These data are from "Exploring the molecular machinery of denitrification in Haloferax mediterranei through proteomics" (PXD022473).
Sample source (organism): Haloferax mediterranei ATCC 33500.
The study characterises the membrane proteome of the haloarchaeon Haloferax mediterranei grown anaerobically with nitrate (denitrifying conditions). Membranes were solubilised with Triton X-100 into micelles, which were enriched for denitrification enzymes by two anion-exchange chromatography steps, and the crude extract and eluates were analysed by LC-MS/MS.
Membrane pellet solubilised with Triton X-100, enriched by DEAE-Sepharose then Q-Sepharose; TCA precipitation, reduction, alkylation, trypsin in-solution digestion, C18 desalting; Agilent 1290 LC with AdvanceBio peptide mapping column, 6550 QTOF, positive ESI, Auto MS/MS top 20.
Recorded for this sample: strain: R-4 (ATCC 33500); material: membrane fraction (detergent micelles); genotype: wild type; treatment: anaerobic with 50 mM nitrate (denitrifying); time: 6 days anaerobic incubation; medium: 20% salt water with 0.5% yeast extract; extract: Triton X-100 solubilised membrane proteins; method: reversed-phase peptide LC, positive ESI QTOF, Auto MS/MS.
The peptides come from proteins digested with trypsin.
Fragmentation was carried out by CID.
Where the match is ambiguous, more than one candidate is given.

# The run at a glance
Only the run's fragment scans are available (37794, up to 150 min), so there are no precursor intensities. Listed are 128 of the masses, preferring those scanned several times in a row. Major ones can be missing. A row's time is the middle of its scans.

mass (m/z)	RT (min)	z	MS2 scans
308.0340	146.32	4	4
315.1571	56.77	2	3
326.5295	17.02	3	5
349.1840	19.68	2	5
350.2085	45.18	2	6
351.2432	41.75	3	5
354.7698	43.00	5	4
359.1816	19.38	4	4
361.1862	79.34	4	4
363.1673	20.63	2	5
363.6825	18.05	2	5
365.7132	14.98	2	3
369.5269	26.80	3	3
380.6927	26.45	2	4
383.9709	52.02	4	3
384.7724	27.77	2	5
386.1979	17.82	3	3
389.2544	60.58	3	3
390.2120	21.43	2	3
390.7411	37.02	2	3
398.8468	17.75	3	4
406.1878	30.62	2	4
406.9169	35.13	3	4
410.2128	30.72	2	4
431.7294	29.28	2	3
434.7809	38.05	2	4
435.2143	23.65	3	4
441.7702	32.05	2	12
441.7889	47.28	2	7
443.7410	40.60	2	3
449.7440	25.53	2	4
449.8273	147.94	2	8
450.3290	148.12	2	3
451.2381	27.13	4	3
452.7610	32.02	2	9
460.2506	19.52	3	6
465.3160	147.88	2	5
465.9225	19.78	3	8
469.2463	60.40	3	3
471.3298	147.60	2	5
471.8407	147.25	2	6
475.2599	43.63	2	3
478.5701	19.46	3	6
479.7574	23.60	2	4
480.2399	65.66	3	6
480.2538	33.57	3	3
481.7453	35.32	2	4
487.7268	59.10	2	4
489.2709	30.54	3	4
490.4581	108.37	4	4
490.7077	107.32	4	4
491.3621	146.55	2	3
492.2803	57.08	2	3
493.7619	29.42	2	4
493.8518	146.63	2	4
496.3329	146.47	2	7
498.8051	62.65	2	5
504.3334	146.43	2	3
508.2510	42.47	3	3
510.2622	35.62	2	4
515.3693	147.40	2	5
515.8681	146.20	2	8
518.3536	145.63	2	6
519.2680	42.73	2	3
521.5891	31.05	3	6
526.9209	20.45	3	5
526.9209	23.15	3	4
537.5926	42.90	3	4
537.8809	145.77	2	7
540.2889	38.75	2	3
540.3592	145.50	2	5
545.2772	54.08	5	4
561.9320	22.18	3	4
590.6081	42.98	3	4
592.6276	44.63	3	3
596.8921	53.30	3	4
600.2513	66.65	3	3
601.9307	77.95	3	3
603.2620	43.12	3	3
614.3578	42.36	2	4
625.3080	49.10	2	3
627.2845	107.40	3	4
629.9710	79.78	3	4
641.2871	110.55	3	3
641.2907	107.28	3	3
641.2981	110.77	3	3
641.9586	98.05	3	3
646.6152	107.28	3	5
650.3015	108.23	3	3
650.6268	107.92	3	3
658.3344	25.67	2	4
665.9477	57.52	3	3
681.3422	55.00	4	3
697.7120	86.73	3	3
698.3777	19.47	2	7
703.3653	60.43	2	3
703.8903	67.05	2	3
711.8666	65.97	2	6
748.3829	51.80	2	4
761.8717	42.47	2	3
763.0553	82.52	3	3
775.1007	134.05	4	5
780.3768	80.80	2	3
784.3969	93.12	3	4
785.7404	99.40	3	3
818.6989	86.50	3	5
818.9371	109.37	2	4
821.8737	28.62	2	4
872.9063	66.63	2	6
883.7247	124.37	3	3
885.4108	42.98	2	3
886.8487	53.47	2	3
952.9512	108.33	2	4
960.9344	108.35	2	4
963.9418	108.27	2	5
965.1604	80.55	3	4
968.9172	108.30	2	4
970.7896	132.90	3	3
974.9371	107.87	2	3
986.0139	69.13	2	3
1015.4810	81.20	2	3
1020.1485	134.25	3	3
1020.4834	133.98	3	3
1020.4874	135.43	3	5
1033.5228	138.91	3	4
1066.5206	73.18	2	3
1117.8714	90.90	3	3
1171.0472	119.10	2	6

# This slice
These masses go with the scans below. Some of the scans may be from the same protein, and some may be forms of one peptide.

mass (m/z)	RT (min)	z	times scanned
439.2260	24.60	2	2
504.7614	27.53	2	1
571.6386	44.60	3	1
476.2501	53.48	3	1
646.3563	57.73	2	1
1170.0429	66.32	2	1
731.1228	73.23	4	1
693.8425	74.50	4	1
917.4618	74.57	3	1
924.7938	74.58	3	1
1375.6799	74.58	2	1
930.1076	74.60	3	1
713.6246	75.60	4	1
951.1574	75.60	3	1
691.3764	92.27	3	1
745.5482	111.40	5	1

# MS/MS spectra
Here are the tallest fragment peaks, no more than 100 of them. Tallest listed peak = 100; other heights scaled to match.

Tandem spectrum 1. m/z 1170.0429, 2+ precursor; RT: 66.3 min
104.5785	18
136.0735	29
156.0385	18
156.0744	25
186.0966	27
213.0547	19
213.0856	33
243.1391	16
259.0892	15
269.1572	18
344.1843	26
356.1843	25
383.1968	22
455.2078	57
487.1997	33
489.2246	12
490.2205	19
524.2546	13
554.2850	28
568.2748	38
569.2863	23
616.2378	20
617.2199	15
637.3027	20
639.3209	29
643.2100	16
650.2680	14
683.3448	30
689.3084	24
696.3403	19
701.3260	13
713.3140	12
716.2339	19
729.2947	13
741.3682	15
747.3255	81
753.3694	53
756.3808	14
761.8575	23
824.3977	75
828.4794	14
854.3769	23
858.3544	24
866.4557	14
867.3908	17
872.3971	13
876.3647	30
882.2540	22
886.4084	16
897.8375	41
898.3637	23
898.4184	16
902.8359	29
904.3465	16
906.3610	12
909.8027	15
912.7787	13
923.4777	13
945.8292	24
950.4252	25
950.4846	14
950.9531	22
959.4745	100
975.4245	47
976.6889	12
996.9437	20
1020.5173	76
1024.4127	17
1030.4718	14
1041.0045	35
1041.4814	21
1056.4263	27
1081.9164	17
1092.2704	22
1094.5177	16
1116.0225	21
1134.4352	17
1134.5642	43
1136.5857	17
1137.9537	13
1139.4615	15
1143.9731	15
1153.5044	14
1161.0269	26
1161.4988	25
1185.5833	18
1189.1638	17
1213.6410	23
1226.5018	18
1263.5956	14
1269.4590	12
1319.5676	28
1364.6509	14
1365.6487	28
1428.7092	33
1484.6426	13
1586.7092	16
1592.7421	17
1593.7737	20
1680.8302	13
First choice: EEYPDIEVTENPVAGGAGQNLH, very strong, 99%
Annotated peaks:
y19 2+ 959.47
b6 747.33
y11 1020.52
y9 824.40
y8 753.37
b8 975.42
y12 1134.56
y5 568.27
y20 2+ 1041.00
b7 876.36
immonium Y 136.07
y6 639.32
b11 1319.57
prec-H2O 2+ 1161.03
y1 156.07
b7-H2O 858.35
y19-NH3 2+ 950.95
y3 383.20
y7 696.34
y2 269.16
y16 1592.74
b14 1586.71
b2 259.09
y13 1263.60
y14 1364.65
b6-H2O 729.29
y10 923.48

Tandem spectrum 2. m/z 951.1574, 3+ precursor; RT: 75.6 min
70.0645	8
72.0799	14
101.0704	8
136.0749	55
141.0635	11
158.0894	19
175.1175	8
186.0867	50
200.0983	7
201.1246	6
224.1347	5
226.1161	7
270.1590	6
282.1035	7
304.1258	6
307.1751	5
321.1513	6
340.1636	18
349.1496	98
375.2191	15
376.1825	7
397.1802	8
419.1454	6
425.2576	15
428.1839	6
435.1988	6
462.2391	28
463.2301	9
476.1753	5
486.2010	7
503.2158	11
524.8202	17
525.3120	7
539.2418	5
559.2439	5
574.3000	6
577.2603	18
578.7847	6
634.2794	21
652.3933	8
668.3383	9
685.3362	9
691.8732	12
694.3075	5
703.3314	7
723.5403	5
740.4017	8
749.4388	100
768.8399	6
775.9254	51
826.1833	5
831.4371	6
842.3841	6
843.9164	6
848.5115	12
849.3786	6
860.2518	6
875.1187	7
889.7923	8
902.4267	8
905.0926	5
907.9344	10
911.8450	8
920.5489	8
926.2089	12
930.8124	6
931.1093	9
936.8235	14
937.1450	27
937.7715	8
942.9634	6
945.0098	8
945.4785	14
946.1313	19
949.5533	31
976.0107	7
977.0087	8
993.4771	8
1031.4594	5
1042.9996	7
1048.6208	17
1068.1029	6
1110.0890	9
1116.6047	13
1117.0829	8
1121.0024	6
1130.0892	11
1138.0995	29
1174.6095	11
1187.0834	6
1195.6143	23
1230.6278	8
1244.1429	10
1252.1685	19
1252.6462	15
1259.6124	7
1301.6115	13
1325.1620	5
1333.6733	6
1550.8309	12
First choice: NAYLDGPK[Carbamyl]EAAQPAGNYVTVPLNIHR, moderate, 75%
Annotated peaks:
y6 749.44
b3 349.15
immonium Y 136.07
y14 2+ 775.93
b2 186.09
y8 949.55
y21 2+ 1138.10
b4 462.24
y22 2+ 1195.61
b6 634.28
y23 2+ 1252.17
a2 158.09
b5 577.26
y9 1048.62
y9 2+ 524.82
y6 2+ 375.22
y3 425.26
prec-NH3 3+ 945.48
immonium V 72.08
b12 1301.61
y7 848.51
y12 2+ 691.87
y14 1550.83
int PK[Carbamyl]EAAQ 668.34
immonium P 70.06
y1 175.12
b8 902.43
b19-H2O 2+ 993.48
y5 652.39
immonium Q 101.07
b20-H2O 2+ 1043.00
int QP 226.12
y22-NH3 2+ 1187.08
y4 2+ 270.16
y15-NH3 2+ 831.44
y24 2+ 1333.67
int VT 201.12
b18-H2O 2+ 942.96
a3 321.15
y24-NH3 2+ 1325.16
b9 1031.46
b5-H2O 559.24

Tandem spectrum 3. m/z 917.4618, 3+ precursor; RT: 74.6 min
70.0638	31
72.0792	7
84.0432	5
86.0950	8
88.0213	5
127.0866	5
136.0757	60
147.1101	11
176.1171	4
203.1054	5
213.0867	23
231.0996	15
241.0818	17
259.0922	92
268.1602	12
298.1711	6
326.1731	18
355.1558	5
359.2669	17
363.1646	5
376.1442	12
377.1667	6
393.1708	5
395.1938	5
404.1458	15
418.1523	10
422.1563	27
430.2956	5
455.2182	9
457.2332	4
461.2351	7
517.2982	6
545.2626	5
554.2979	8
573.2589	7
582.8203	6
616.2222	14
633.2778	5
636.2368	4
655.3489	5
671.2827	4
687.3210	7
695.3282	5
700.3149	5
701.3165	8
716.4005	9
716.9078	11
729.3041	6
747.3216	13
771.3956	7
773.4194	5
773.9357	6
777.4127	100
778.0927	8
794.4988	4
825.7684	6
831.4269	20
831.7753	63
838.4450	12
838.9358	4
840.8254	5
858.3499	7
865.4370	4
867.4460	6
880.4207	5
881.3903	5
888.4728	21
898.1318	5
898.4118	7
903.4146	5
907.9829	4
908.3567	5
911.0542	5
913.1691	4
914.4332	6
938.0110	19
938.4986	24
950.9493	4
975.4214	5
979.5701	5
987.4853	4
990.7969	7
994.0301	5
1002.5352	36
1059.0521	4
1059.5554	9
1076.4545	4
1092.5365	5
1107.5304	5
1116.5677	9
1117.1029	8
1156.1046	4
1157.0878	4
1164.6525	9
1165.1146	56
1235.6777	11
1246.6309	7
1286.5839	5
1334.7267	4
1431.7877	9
Against scan 1, this peptide measures about 411.29 Da heavier. The peaks in common include that scan's b2, b6 and b8. Moved by the same mass: that scan's y3 to 794.50 (y7 here), y5 to 979.57 (y9 here), y8 to 1164.65 (y12 here), y9 to 1235.68 (y13 here), y11 to 1431.79 (y15 here).
First choice: EEYPDIEVTENPVAGGAGQNLHAVIK, very strong, 99%
Annotated peaks:
b2 259.09
immonium Y 136.08
y23 2+ 1165.11
y20 2+ 1002.54
immonium P 70.06
b3 422.16
int PD 213.09
y18 2+ 888.47
y24 3+ 831.43
y19 2+ 938.01
y3 359.27
b2-H2O 241.08
a2 231.10
b3-H2O 404.15
b5-H2O 616.22
b6 747.32
y1 147.11
y13 1235.68
y15 2+ isotope 716.91
y22 2+ 1116.57
y21 2+ isotope 1059.56
y15 2+ 716.40
y15 1431.79
y12 1164.65
immonium L/I 86.10
immonium V 72.08
y24 2+ 1246.63
b7-H2O 858.35
y10-NH3 2+ 517.30
b6-H2O 729.30
y12 2+ 582.82
y16 2+ 773.42
b8 975.42
y20-NH3 2+ 994.03
immonium E-H2O 84.04
y4 430.30
y9 979.57
y21 2+ 1059.05
y7 794.50
y23-H2O 2+ 1156.10

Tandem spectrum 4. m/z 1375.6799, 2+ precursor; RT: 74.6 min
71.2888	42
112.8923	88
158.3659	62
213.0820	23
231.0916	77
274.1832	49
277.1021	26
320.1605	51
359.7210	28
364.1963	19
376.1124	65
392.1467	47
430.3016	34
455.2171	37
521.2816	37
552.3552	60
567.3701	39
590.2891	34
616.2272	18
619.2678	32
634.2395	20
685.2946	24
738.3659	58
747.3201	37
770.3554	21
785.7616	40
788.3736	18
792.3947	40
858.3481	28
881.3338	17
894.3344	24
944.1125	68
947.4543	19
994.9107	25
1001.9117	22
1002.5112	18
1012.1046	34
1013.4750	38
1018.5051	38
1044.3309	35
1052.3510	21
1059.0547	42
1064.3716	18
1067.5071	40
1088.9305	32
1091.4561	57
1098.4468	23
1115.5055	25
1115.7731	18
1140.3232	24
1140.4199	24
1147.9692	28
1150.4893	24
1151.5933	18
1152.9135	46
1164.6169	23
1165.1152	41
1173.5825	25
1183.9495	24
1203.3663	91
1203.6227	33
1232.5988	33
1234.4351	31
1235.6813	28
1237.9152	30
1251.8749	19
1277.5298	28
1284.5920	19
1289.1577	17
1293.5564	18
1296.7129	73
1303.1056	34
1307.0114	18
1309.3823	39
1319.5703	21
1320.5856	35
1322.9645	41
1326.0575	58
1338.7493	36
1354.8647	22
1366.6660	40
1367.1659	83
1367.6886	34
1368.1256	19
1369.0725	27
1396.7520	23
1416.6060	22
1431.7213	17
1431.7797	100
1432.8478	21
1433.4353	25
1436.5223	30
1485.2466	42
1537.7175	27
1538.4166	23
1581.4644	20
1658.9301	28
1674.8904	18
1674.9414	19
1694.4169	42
The same neutral mass as scan 3, at another charge and at about the same time. The peaks in common include scan 3's b6, y4, y13, y15, y21 2+ and y23 2+.
First choice: EEYPDIEVTENPVAGGAGQNLHAVIK, strong, 90%
Annotated peaks:
y15 1431.78
prec-NH3 2+ 1367.17
y21 2+ 1059.05
y23 2+ 1165.12
prec-H2O 2+ 1366.67
y5 567.37
b6 747.32
y4 430.30
b7-H2O 858.35
y13 1235.68
b12 1416.61
b11 1319.57
b5 634.24
y17 1674.89
b5-H2O 616.23
y20 2+ 1002.51

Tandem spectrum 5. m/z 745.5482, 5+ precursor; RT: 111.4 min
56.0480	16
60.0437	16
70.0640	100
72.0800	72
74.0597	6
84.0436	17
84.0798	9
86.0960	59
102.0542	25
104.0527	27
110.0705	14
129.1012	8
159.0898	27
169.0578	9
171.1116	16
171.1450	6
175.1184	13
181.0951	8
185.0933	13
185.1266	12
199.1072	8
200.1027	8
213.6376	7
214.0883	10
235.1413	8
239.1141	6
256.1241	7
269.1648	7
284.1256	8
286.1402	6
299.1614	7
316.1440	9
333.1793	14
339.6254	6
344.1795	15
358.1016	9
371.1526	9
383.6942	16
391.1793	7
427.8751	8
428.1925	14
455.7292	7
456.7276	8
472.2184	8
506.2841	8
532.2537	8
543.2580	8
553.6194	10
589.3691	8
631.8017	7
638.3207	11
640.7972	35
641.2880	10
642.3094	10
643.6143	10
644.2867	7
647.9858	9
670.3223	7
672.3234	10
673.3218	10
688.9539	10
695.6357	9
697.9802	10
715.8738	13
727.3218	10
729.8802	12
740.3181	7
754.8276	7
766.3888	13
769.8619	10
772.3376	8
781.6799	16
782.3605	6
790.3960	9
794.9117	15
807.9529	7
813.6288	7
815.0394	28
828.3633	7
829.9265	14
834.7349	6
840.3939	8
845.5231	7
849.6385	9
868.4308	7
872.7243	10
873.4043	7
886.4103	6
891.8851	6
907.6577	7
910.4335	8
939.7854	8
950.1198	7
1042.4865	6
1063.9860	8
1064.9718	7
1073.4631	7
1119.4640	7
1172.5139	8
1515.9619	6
First choice: unassigned

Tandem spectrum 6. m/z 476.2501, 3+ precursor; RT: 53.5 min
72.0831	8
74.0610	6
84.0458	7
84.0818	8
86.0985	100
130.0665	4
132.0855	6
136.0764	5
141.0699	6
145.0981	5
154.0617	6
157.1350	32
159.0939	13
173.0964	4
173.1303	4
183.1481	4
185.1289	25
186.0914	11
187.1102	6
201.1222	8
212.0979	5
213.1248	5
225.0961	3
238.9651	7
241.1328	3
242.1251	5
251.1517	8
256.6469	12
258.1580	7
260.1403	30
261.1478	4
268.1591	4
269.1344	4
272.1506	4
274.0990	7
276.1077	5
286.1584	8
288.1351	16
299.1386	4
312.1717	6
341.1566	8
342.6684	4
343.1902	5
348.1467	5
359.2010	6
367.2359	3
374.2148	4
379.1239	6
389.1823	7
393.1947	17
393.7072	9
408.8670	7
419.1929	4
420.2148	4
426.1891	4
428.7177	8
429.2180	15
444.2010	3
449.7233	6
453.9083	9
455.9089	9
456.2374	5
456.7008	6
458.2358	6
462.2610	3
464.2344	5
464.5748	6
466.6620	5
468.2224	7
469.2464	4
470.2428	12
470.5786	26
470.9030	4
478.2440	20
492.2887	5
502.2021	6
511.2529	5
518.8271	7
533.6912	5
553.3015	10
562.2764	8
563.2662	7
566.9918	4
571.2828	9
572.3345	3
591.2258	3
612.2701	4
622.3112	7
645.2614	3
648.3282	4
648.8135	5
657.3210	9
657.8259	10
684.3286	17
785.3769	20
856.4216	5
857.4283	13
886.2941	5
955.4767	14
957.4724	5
First choice: LATWVATGDLSHR, strong, 90%
Annotated peaks:
immonium L/I 86.10
a2 157.14
prec-NH3 3+ 470.58
b2 185.13
y9 2+ 478.24
y7 785.38
y6 684.33
y7 2+ 393.19
y9 955.48
immonium W 159.09
y4 2+ 256.65
prec-H2O 3+ 470.24
y12 2+ isotope 657.83
b5-H2O 553.30
y12 2+ 657.32
y10 2+ 571.28
y8 2+ 428.72
immonium V 72.08
y10-H2O 2+ 562.28
int LS 201.12
int TGD 274.10
y2 312.17
int ATWV 458.24
y12-NH3 2+ 648.81
y8 856.42
b3-H2O 268.16
y9-H2O 2+ 469.25
y6 2+ 342.67
y12-H2O 2+ 648.33
int SH 225.10

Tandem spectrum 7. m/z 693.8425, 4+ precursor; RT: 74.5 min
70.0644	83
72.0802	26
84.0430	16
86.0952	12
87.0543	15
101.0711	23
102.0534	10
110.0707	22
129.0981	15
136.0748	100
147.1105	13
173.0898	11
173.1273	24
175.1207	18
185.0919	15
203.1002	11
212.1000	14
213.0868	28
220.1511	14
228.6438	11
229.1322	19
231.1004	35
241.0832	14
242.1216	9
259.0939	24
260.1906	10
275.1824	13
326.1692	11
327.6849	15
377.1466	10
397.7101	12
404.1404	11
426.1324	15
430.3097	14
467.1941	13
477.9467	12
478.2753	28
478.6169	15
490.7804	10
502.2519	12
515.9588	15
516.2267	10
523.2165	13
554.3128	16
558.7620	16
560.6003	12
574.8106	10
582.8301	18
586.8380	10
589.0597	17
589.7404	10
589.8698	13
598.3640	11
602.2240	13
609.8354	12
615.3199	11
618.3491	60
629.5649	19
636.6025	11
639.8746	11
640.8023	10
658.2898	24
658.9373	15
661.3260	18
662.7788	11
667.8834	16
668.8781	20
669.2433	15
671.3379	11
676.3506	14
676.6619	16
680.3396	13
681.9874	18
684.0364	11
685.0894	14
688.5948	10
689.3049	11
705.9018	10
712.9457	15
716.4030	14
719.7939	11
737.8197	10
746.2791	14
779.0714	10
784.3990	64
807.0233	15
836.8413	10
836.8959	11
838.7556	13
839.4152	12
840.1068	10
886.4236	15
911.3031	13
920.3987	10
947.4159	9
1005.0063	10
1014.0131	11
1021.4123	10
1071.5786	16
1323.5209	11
First choice: EEYPDIEVTENPVAGGAGQNLHAVIK + a sodium ion in place of a proton (+21.982 Da) (site open), weak, 40%
Annotated peaks:
immonium Y 136.07
immonium P 70.06
y23 3+ 784.40
y13 2+ 618.35
a2 231.10
immonium V 72.08
b2 259.09
immonium Q 101.07
immonium H 110.07
y12 2+ 582.83
y14 2+ 667.88
y11 2+ 554.31
immonium N 87.05
y16 3+ 515.96
b2-H2O 241.08
y15 2+ 716.40
y4 430.31
y1 147.11
y24 3+ 838.76
y15 3+ 477.95
immonium L/I 86.10
y13-NH3 2+ 609.84
b3-H2O 404.14
b11-H2O 1323.52
a1 102.05

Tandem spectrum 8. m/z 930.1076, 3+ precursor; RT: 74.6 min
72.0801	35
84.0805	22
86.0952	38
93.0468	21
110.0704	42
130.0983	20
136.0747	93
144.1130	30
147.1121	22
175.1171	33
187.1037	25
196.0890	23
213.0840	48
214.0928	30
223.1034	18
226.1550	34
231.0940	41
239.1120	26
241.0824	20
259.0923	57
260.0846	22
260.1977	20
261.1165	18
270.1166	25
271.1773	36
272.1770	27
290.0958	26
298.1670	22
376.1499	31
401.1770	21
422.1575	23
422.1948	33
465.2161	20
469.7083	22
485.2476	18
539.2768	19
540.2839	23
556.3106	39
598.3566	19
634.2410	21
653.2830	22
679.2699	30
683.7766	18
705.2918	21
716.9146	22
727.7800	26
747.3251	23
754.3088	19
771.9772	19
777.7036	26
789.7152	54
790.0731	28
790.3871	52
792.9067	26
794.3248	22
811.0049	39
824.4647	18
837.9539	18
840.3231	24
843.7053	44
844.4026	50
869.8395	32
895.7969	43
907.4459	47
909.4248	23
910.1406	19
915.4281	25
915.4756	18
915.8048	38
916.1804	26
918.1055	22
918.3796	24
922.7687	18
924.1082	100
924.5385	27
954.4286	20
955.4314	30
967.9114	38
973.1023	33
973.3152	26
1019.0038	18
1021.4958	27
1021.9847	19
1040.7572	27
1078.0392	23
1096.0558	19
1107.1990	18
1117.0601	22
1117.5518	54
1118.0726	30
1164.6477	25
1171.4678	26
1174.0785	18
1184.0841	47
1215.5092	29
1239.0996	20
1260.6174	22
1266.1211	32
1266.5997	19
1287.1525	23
First choice: EEYPDIEVTENPVAGGAGQNLHAVIK plus a calcium ion in place of two protons (+37.947 Da), site not determined, weak, 40%
Annotated peaks:
prec-H2O 3+ 924.11
immonium Y 136.07
b2 259.09
y23 2+ 1184.08
y18 2+ 907.45
immonium H 110.07
a2 231.09
immonium L/I 86.10
immonium V 72.08
int YPD 376.15
b23 2+ 1215.51
y20 2+ 1021.50
y12 1164.65
b3 422.16
b6 747.33
y21 2+ 1078.04
immonium K-NH3 84.08
y1 147.11
b5 634.24
y2 260.20
b2-H2O 241.08

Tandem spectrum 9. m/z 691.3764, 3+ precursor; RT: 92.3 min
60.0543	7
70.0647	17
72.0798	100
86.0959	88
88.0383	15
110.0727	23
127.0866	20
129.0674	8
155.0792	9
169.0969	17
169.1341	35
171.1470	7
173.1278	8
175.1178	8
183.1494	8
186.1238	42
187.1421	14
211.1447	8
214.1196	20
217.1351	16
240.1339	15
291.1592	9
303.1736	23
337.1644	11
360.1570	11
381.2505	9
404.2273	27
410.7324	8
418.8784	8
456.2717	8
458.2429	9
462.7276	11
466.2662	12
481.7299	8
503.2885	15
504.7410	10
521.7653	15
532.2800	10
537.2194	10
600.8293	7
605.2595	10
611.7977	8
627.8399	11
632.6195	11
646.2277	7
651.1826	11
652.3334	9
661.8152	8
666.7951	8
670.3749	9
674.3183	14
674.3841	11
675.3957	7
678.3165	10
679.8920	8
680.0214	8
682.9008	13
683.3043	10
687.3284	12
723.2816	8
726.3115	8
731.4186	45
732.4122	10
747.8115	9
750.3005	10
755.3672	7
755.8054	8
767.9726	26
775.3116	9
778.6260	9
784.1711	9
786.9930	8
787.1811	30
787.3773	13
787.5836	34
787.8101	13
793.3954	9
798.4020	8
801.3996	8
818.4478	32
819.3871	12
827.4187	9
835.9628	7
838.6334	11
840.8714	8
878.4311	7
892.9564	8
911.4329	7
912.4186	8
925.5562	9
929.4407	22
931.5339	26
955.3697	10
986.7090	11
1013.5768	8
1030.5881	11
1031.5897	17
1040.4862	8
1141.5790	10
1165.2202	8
First choice: unknown

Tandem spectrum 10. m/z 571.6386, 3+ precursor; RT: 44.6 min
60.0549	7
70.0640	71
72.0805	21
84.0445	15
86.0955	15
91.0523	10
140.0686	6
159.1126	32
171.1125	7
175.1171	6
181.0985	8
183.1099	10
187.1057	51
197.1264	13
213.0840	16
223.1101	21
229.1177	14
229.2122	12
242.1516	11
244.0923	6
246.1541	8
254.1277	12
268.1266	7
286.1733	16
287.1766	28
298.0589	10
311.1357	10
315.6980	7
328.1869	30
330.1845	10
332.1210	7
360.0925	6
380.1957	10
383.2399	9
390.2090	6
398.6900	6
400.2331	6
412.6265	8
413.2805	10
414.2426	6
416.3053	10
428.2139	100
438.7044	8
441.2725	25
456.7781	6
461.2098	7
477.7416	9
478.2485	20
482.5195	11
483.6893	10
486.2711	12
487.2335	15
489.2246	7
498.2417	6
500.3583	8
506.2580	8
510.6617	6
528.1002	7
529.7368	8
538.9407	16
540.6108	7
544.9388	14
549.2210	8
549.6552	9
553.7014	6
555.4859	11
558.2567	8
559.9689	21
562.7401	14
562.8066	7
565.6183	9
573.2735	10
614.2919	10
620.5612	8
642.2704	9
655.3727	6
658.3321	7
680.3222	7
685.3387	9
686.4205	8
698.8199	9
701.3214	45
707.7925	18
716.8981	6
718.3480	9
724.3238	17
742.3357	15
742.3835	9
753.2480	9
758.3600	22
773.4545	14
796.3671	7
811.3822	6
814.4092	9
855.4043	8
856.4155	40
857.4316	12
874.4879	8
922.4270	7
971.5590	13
First choice: ETERPEPTSGELLVR, strong, 90%
Annotated peaks:
immonium P 70.06
immonium V 72.08
b6-H2O 724.32
b2-H2O 213.08
b6 742.34
immonium L/I 86.10
immonium E-H2O 84.04
y7 773.45
y9 971.56
y9 2+ 486.27
prec-H2O 3+ 565.62
y4 500.36
y8 874.49
y6 686.42
b8-H2O 922.43
y1 175.12

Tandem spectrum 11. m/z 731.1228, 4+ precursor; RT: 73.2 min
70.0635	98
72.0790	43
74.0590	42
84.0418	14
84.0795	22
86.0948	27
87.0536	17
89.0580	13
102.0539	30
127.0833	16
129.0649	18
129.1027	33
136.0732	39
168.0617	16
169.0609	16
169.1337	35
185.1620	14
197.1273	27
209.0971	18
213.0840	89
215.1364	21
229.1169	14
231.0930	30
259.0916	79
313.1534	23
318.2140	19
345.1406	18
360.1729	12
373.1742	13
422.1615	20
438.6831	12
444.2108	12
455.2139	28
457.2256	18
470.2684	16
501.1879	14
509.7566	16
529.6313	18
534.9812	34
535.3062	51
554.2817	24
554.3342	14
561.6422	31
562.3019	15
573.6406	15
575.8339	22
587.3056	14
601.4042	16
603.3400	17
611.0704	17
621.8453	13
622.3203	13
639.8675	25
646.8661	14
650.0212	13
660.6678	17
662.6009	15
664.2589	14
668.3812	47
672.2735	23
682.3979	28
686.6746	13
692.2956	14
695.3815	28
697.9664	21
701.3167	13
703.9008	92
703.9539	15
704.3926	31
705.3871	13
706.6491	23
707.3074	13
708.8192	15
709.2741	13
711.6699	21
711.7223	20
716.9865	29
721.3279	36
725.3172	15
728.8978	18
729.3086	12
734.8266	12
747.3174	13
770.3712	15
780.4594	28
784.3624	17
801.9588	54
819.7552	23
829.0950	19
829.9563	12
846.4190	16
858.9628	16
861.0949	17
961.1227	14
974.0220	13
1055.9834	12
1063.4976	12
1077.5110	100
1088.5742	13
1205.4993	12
Relative to scan 3, the neutral mass is about 171.10 Da heavier. Recurring here: that scan's b2, b3 and b6. Moved by the same mass, divided by the ion's charge: scan 3's y1 to 318.21 (y2 here), y4 to 601.40 (y5 here), y12 2+ to 668.38 (y13 2+ here), y15 2+ to 801.96 (y16 2+ here), y16 2+ to 858.96 (y17 2+ here).
First choice: EEYPDIEVTENPVAGGAGQNLHAVIKK[Carbamyl], moderate, 70% / EEYPDIEVTENPVAGGAGQNLHAVIK[Carbamyl]K, very weak, 20%
Annotated peaks for the first candidate:
immonium P 70.06
y14 2+ 703.90
b2 259.09
y16 2+ 801.96
y13 2+ 668.38
immonium V 72.08
immonium T 74.06
immonium Y 136.07
y16 3+ 534.98
a2 231.09
a1 102.05
int PDIE 455.21
y14-NH3 2+ 695.38
immonium L/I 86.09
y12 2+ 639.87
int PDIEV 554.28
y10 2+ 575.83
immonium K-NH3 84.08
b3 422.16
y2 318.21
int TEN 345.14
y17 2+ 858.96
y5 601.40
b6 747.32
y19 2+ 974.02
b6-H2O 729.31
int VTEN 444.21
b10 1205.50

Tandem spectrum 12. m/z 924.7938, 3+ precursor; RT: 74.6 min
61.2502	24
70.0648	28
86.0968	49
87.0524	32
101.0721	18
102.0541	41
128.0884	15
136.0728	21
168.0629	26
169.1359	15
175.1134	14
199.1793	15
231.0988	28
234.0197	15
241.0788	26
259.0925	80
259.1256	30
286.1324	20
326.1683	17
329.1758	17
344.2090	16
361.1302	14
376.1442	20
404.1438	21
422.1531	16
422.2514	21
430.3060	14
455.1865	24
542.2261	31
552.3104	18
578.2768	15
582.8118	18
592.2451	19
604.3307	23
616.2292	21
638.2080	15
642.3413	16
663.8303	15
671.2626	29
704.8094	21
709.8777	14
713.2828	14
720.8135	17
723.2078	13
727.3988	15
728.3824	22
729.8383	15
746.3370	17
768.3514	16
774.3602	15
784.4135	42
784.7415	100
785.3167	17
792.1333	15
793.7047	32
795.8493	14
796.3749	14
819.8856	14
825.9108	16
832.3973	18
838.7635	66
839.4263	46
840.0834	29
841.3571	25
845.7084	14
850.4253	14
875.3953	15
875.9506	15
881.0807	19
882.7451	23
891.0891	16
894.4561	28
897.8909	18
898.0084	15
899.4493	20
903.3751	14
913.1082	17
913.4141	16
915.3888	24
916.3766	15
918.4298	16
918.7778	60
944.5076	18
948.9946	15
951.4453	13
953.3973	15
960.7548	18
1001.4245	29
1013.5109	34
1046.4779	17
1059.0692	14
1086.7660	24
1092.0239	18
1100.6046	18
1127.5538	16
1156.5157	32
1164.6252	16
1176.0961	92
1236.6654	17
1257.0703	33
First choice: no confident match

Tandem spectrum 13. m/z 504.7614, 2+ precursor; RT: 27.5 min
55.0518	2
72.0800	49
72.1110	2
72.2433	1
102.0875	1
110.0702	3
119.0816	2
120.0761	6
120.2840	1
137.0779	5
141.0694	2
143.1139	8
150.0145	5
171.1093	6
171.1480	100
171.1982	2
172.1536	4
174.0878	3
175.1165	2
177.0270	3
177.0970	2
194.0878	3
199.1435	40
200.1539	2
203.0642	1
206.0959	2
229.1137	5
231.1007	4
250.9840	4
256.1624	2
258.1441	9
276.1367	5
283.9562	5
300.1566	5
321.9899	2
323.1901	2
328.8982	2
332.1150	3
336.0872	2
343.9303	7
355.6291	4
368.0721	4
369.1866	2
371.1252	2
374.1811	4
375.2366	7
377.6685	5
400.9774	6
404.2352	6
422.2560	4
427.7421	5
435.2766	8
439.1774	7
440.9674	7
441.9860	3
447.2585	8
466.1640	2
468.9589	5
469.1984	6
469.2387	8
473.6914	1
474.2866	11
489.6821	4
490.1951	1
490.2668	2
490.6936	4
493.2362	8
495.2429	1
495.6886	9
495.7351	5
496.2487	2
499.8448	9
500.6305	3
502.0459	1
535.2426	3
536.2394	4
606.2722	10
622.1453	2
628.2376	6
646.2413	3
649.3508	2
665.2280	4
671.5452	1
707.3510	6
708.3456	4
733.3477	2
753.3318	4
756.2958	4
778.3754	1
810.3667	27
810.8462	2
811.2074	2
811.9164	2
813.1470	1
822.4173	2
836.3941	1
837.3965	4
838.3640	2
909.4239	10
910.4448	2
First choice: VVGFAGSDEK, strong, 90%
Annotated peaks:
a2 171.15
immonium V 72.08
b2 199.14
y8 810.37
y6 606.27
y9 909.42
y2-H2O 258.14
y7 753.33
a2 isotope 172.15
y5 535.24
b3 256.16
prec-NH3 2+ 496.25
b8 733.35
int SD 203.06

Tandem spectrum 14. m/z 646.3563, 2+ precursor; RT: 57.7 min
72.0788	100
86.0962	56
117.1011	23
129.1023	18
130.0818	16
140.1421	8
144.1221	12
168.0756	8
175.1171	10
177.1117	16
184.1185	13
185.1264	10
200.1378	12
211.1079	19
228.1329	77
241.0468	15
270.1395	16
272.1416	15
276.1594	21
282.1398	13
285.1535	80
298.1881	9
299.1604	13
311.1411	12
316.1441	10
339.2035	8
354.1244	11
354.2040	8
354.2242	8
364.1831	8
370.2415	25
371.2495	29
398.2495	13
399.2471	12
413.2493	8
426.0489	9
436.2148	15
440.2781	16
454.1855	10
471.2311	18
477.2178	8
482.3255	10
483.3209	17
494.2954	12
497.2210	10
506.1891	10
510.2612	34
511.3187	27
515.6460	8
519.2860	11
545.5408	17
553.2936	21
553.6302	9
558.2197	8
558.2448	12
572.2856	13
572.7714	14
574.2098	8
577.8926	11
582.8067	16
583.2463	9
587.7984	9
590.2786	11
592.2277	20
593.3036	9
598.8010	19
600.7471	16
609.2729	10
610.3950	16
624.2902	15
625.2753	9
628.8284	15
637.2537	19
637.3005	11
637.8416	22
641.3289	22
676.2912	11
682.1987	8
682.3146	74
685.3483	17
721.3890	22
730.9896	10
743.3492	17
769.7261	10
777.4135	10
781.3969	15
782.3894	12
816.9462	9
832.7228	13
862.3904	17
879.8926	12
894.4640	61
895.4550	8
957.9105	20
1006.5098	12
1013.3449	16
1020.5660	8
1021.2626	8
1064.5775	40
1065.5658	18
First choice: VQGLLVGDYATR, very strong, 99%
Annotated peaks:
immonium V 72.08
b3 285.15
b2 228.13
y6 682.31
y8 894.46
immonium L/I 86.10
y10 1064.58
y4 510.26
b5 511.32
prec-NH3 2+ 637.84
b2-NH3 211.11
b6 610.40
y7 781.40
a2 200.14
b5-NH3 494.30
y1 175.12

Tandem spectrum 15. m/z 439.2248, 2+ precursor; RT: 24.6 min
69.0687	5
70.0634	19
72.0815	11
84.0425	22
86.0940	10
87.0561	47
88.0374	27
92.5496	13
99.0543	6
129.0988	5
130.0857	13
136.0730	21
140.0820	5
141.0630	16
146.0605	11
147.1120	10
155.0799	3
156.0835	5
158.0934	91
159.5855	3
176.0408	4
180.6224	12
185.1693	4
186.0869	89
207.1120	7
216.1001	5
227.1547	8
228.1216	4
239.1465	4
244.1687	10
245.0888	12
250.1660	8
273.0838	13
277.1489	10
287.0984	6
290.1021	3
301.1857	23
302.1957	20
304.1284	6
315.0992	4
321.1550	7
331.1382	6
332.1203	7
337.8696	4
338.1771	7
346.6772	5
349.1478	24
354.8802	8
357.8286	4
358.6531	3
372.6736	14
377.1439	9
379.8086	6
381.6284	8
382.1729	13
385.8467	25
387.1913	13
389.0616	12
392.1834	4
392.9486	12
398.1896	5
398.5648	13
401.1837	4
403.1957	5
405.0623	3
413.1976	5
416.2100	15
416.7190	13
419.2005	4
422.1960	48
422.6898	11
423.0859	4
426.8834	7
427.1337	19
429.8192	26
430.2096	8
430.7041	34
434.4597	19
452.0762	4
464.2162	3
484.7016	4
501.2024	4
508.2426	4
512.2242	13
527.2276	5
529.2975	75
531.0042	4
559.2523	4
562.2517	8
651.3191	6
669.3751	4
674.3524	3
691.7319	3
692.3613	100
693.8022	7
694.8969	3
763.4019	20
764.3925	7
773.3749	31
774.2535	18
First choice: NAYLDGPK, very strong, 99%
Annotated peaks:
y6 692.36
a2 158.09
b2 186.09
y5 529.30
a1 87.06
prec-NH3 2+ 430.70
b3 349.15
y3 301.19
immonium Y 136.07
y7 763.40
immonium P 70.06
y4 416.21
y1-NH3 130.09
immonium L/I 86.09
y2 244.17
y1 147.11
y6-NH3 2+ 338.18
b3-NH3 332.12
a3 321.16
b3-H2O 331.14
int YLD 392.18
b5-H2O 559.25
int GP 155.08
y6-H2O 674.35

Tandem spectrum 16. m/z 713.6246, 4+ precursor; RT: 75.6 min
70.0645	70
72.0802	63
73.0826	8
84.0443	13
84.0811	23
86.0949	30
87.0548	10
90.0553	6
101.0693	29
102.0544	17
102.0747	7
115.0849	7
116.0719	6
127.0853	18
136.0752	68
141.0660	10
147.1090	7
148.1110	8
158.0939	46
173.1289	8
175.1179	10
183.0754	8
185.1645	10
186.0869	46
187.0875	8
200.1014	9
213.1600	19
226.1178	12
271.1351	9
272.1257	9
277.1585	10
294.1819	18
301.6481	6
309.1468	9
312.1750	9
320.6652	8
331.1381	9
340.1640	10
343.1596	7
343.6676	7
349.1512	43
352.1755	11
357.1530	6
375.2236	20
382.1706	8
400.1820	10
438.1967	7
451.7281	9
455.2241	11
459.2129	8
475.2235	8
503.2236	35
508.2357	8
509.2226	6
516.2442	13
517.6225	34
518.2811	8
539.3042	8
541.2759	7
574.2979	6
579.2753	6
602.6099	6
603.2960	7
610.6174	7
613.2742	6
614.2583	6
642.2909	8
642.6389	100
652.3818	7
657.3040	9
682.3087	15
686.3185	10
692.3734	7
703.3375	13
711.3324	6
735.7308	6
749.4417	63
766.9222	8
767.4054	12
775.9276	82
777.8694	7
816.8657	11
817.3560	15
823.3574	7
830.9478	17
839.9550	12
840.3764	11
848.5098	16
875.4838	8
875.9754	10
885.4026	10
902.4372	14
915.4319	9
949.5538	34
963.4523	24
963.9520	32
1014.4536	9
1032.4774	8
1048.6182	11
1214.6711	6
First choice: NAYLDGPK[Carbamyl]EAAQPAGNYVTVPLNIHR, strong, 85%
Annotated peaks:
y14 2+ 775.93
immonium P 70.06
immonium Y 136.08
immonium V 72.08
y6 749.44
a2 158.09
b2 186.09
b3 349.15
int PAGNY 503.22
y8 949.55
y14 3+ 517.62
immonium L/I 86.09
y6 2+ 375.22
immonium E 102.05
y15-H2O 2+ 830.95
y7 848.51
b8 902.44
b9 2+ 516.24
immonium E-H2O 84.04
int QP 226.12
y14-NH3 2+ 767.41
y15 2+ 839.96
int GPK[Carbamyl]E 455.22
y9 1048.62
int EAAQ 400.18
b8-NH3 885.40
int PAGN 340.16
y1 175.12
a1 87.05
y2 312.18
int EAA 272.13
b9-NH3 1014.45
b3-H2O 331.14
int AQ 200.10
b8 2+ 451.73
y4 539.30
y14-H2O 2+ 766.92
immonium V isotope 73.08
y16 2+ 875.48
y5 652.38

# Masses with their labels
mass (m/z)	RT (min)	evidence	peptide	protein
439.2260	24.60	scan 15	NAYLDGPK	Carbohydrate ABC transporter substrate-binding protein (I3R8K6)
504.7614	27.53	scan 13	VVGFAGSDEK	Oxidoreductase (I3R6J5)
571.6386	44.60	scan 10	ETERPEPTSGELLVR	Oxidoreductase (I3R6J5)
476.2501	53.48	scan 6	LATWVATGDLSHR	Oxidoreductase (I3R6J5)
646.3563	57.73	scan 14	VQGLLVGDYATR	Oxidoreductase (I3R6J5)
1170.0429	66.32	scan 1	EEYPDIEVTENPVAGGAGQNLH	Carbohydrate ABC transporter substrate-binding protein (I3R8K6)
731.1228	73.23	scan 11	EEYPDIEVTENPVAGGAGQNLHAVIKK[Carbamyl] (site uncertain)	Carbohydrate ABC transporter substrate-binding protein (I3R8K6)
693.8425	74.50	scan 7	EEYPDIEVTENPVAGGAGQNLHAVIK with a sodium ion in place of a proton (+21.982 Da) (unlocalised) (only a guess)	Carbohydrate ABC transporter substrate-binding protein (I3R8K6), if the peptide is right
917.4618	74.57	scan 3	EEYPDIEVTENPVAGGAGQNLHAVIK	Carbohydrate ABC transporter substrate-binding protein (I3R8K6)
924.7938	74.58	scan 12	unknown	-
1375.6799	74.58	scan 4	EEYPDIEVTENPVAGGAGQNLHAVIK	Carbohydrate ABC transporter substrate-binding protein (I3R8K6)
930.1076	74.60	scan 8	EEYPDIEVTENPVAGGAGQNLHAVIK and a calcium ion in place of two protons (+37.947 Da), position not fixed by the fragments (only a guess)	Carbohydrate ABC transporter substrate-binding protein (I3R8K6), if the peptide is right
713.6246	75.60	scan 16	NAYLDGPK[Carbamyl]EAAQPAGNYVTVPLNIHR	Carbohydrate ABC transporter substrate-binding protein (I3R8K6)
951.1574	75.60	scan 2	NAYLDGPK[Carbamyl]EAAQPAGNYVTVPLNIHR (uncertain)	Carbohydrate ABC transporter substrate-binding protein (I3R8K6), if the peptide is right
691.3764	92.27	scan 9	unknown	-
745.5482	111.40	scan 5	unknown	-

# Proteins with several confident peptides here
- Scans 1, 3, 4, 11, 15 and 16: 5 peptides of Carbohydrate ABC transporter substrate-binding protein (HFX_2896, I3R8K6). These scans cover residues 91-117 and 160-185 of its 454 residues. Scans 2, 7 and 8 may belong here too.
- Scans 6, 10, 13 and 14: 4 peptides of Oxidoreductase (HFX_2166, I3R6J5). These scans cover residues 27-41, 174-183, 273-284 and 292-304 of its 339 residues.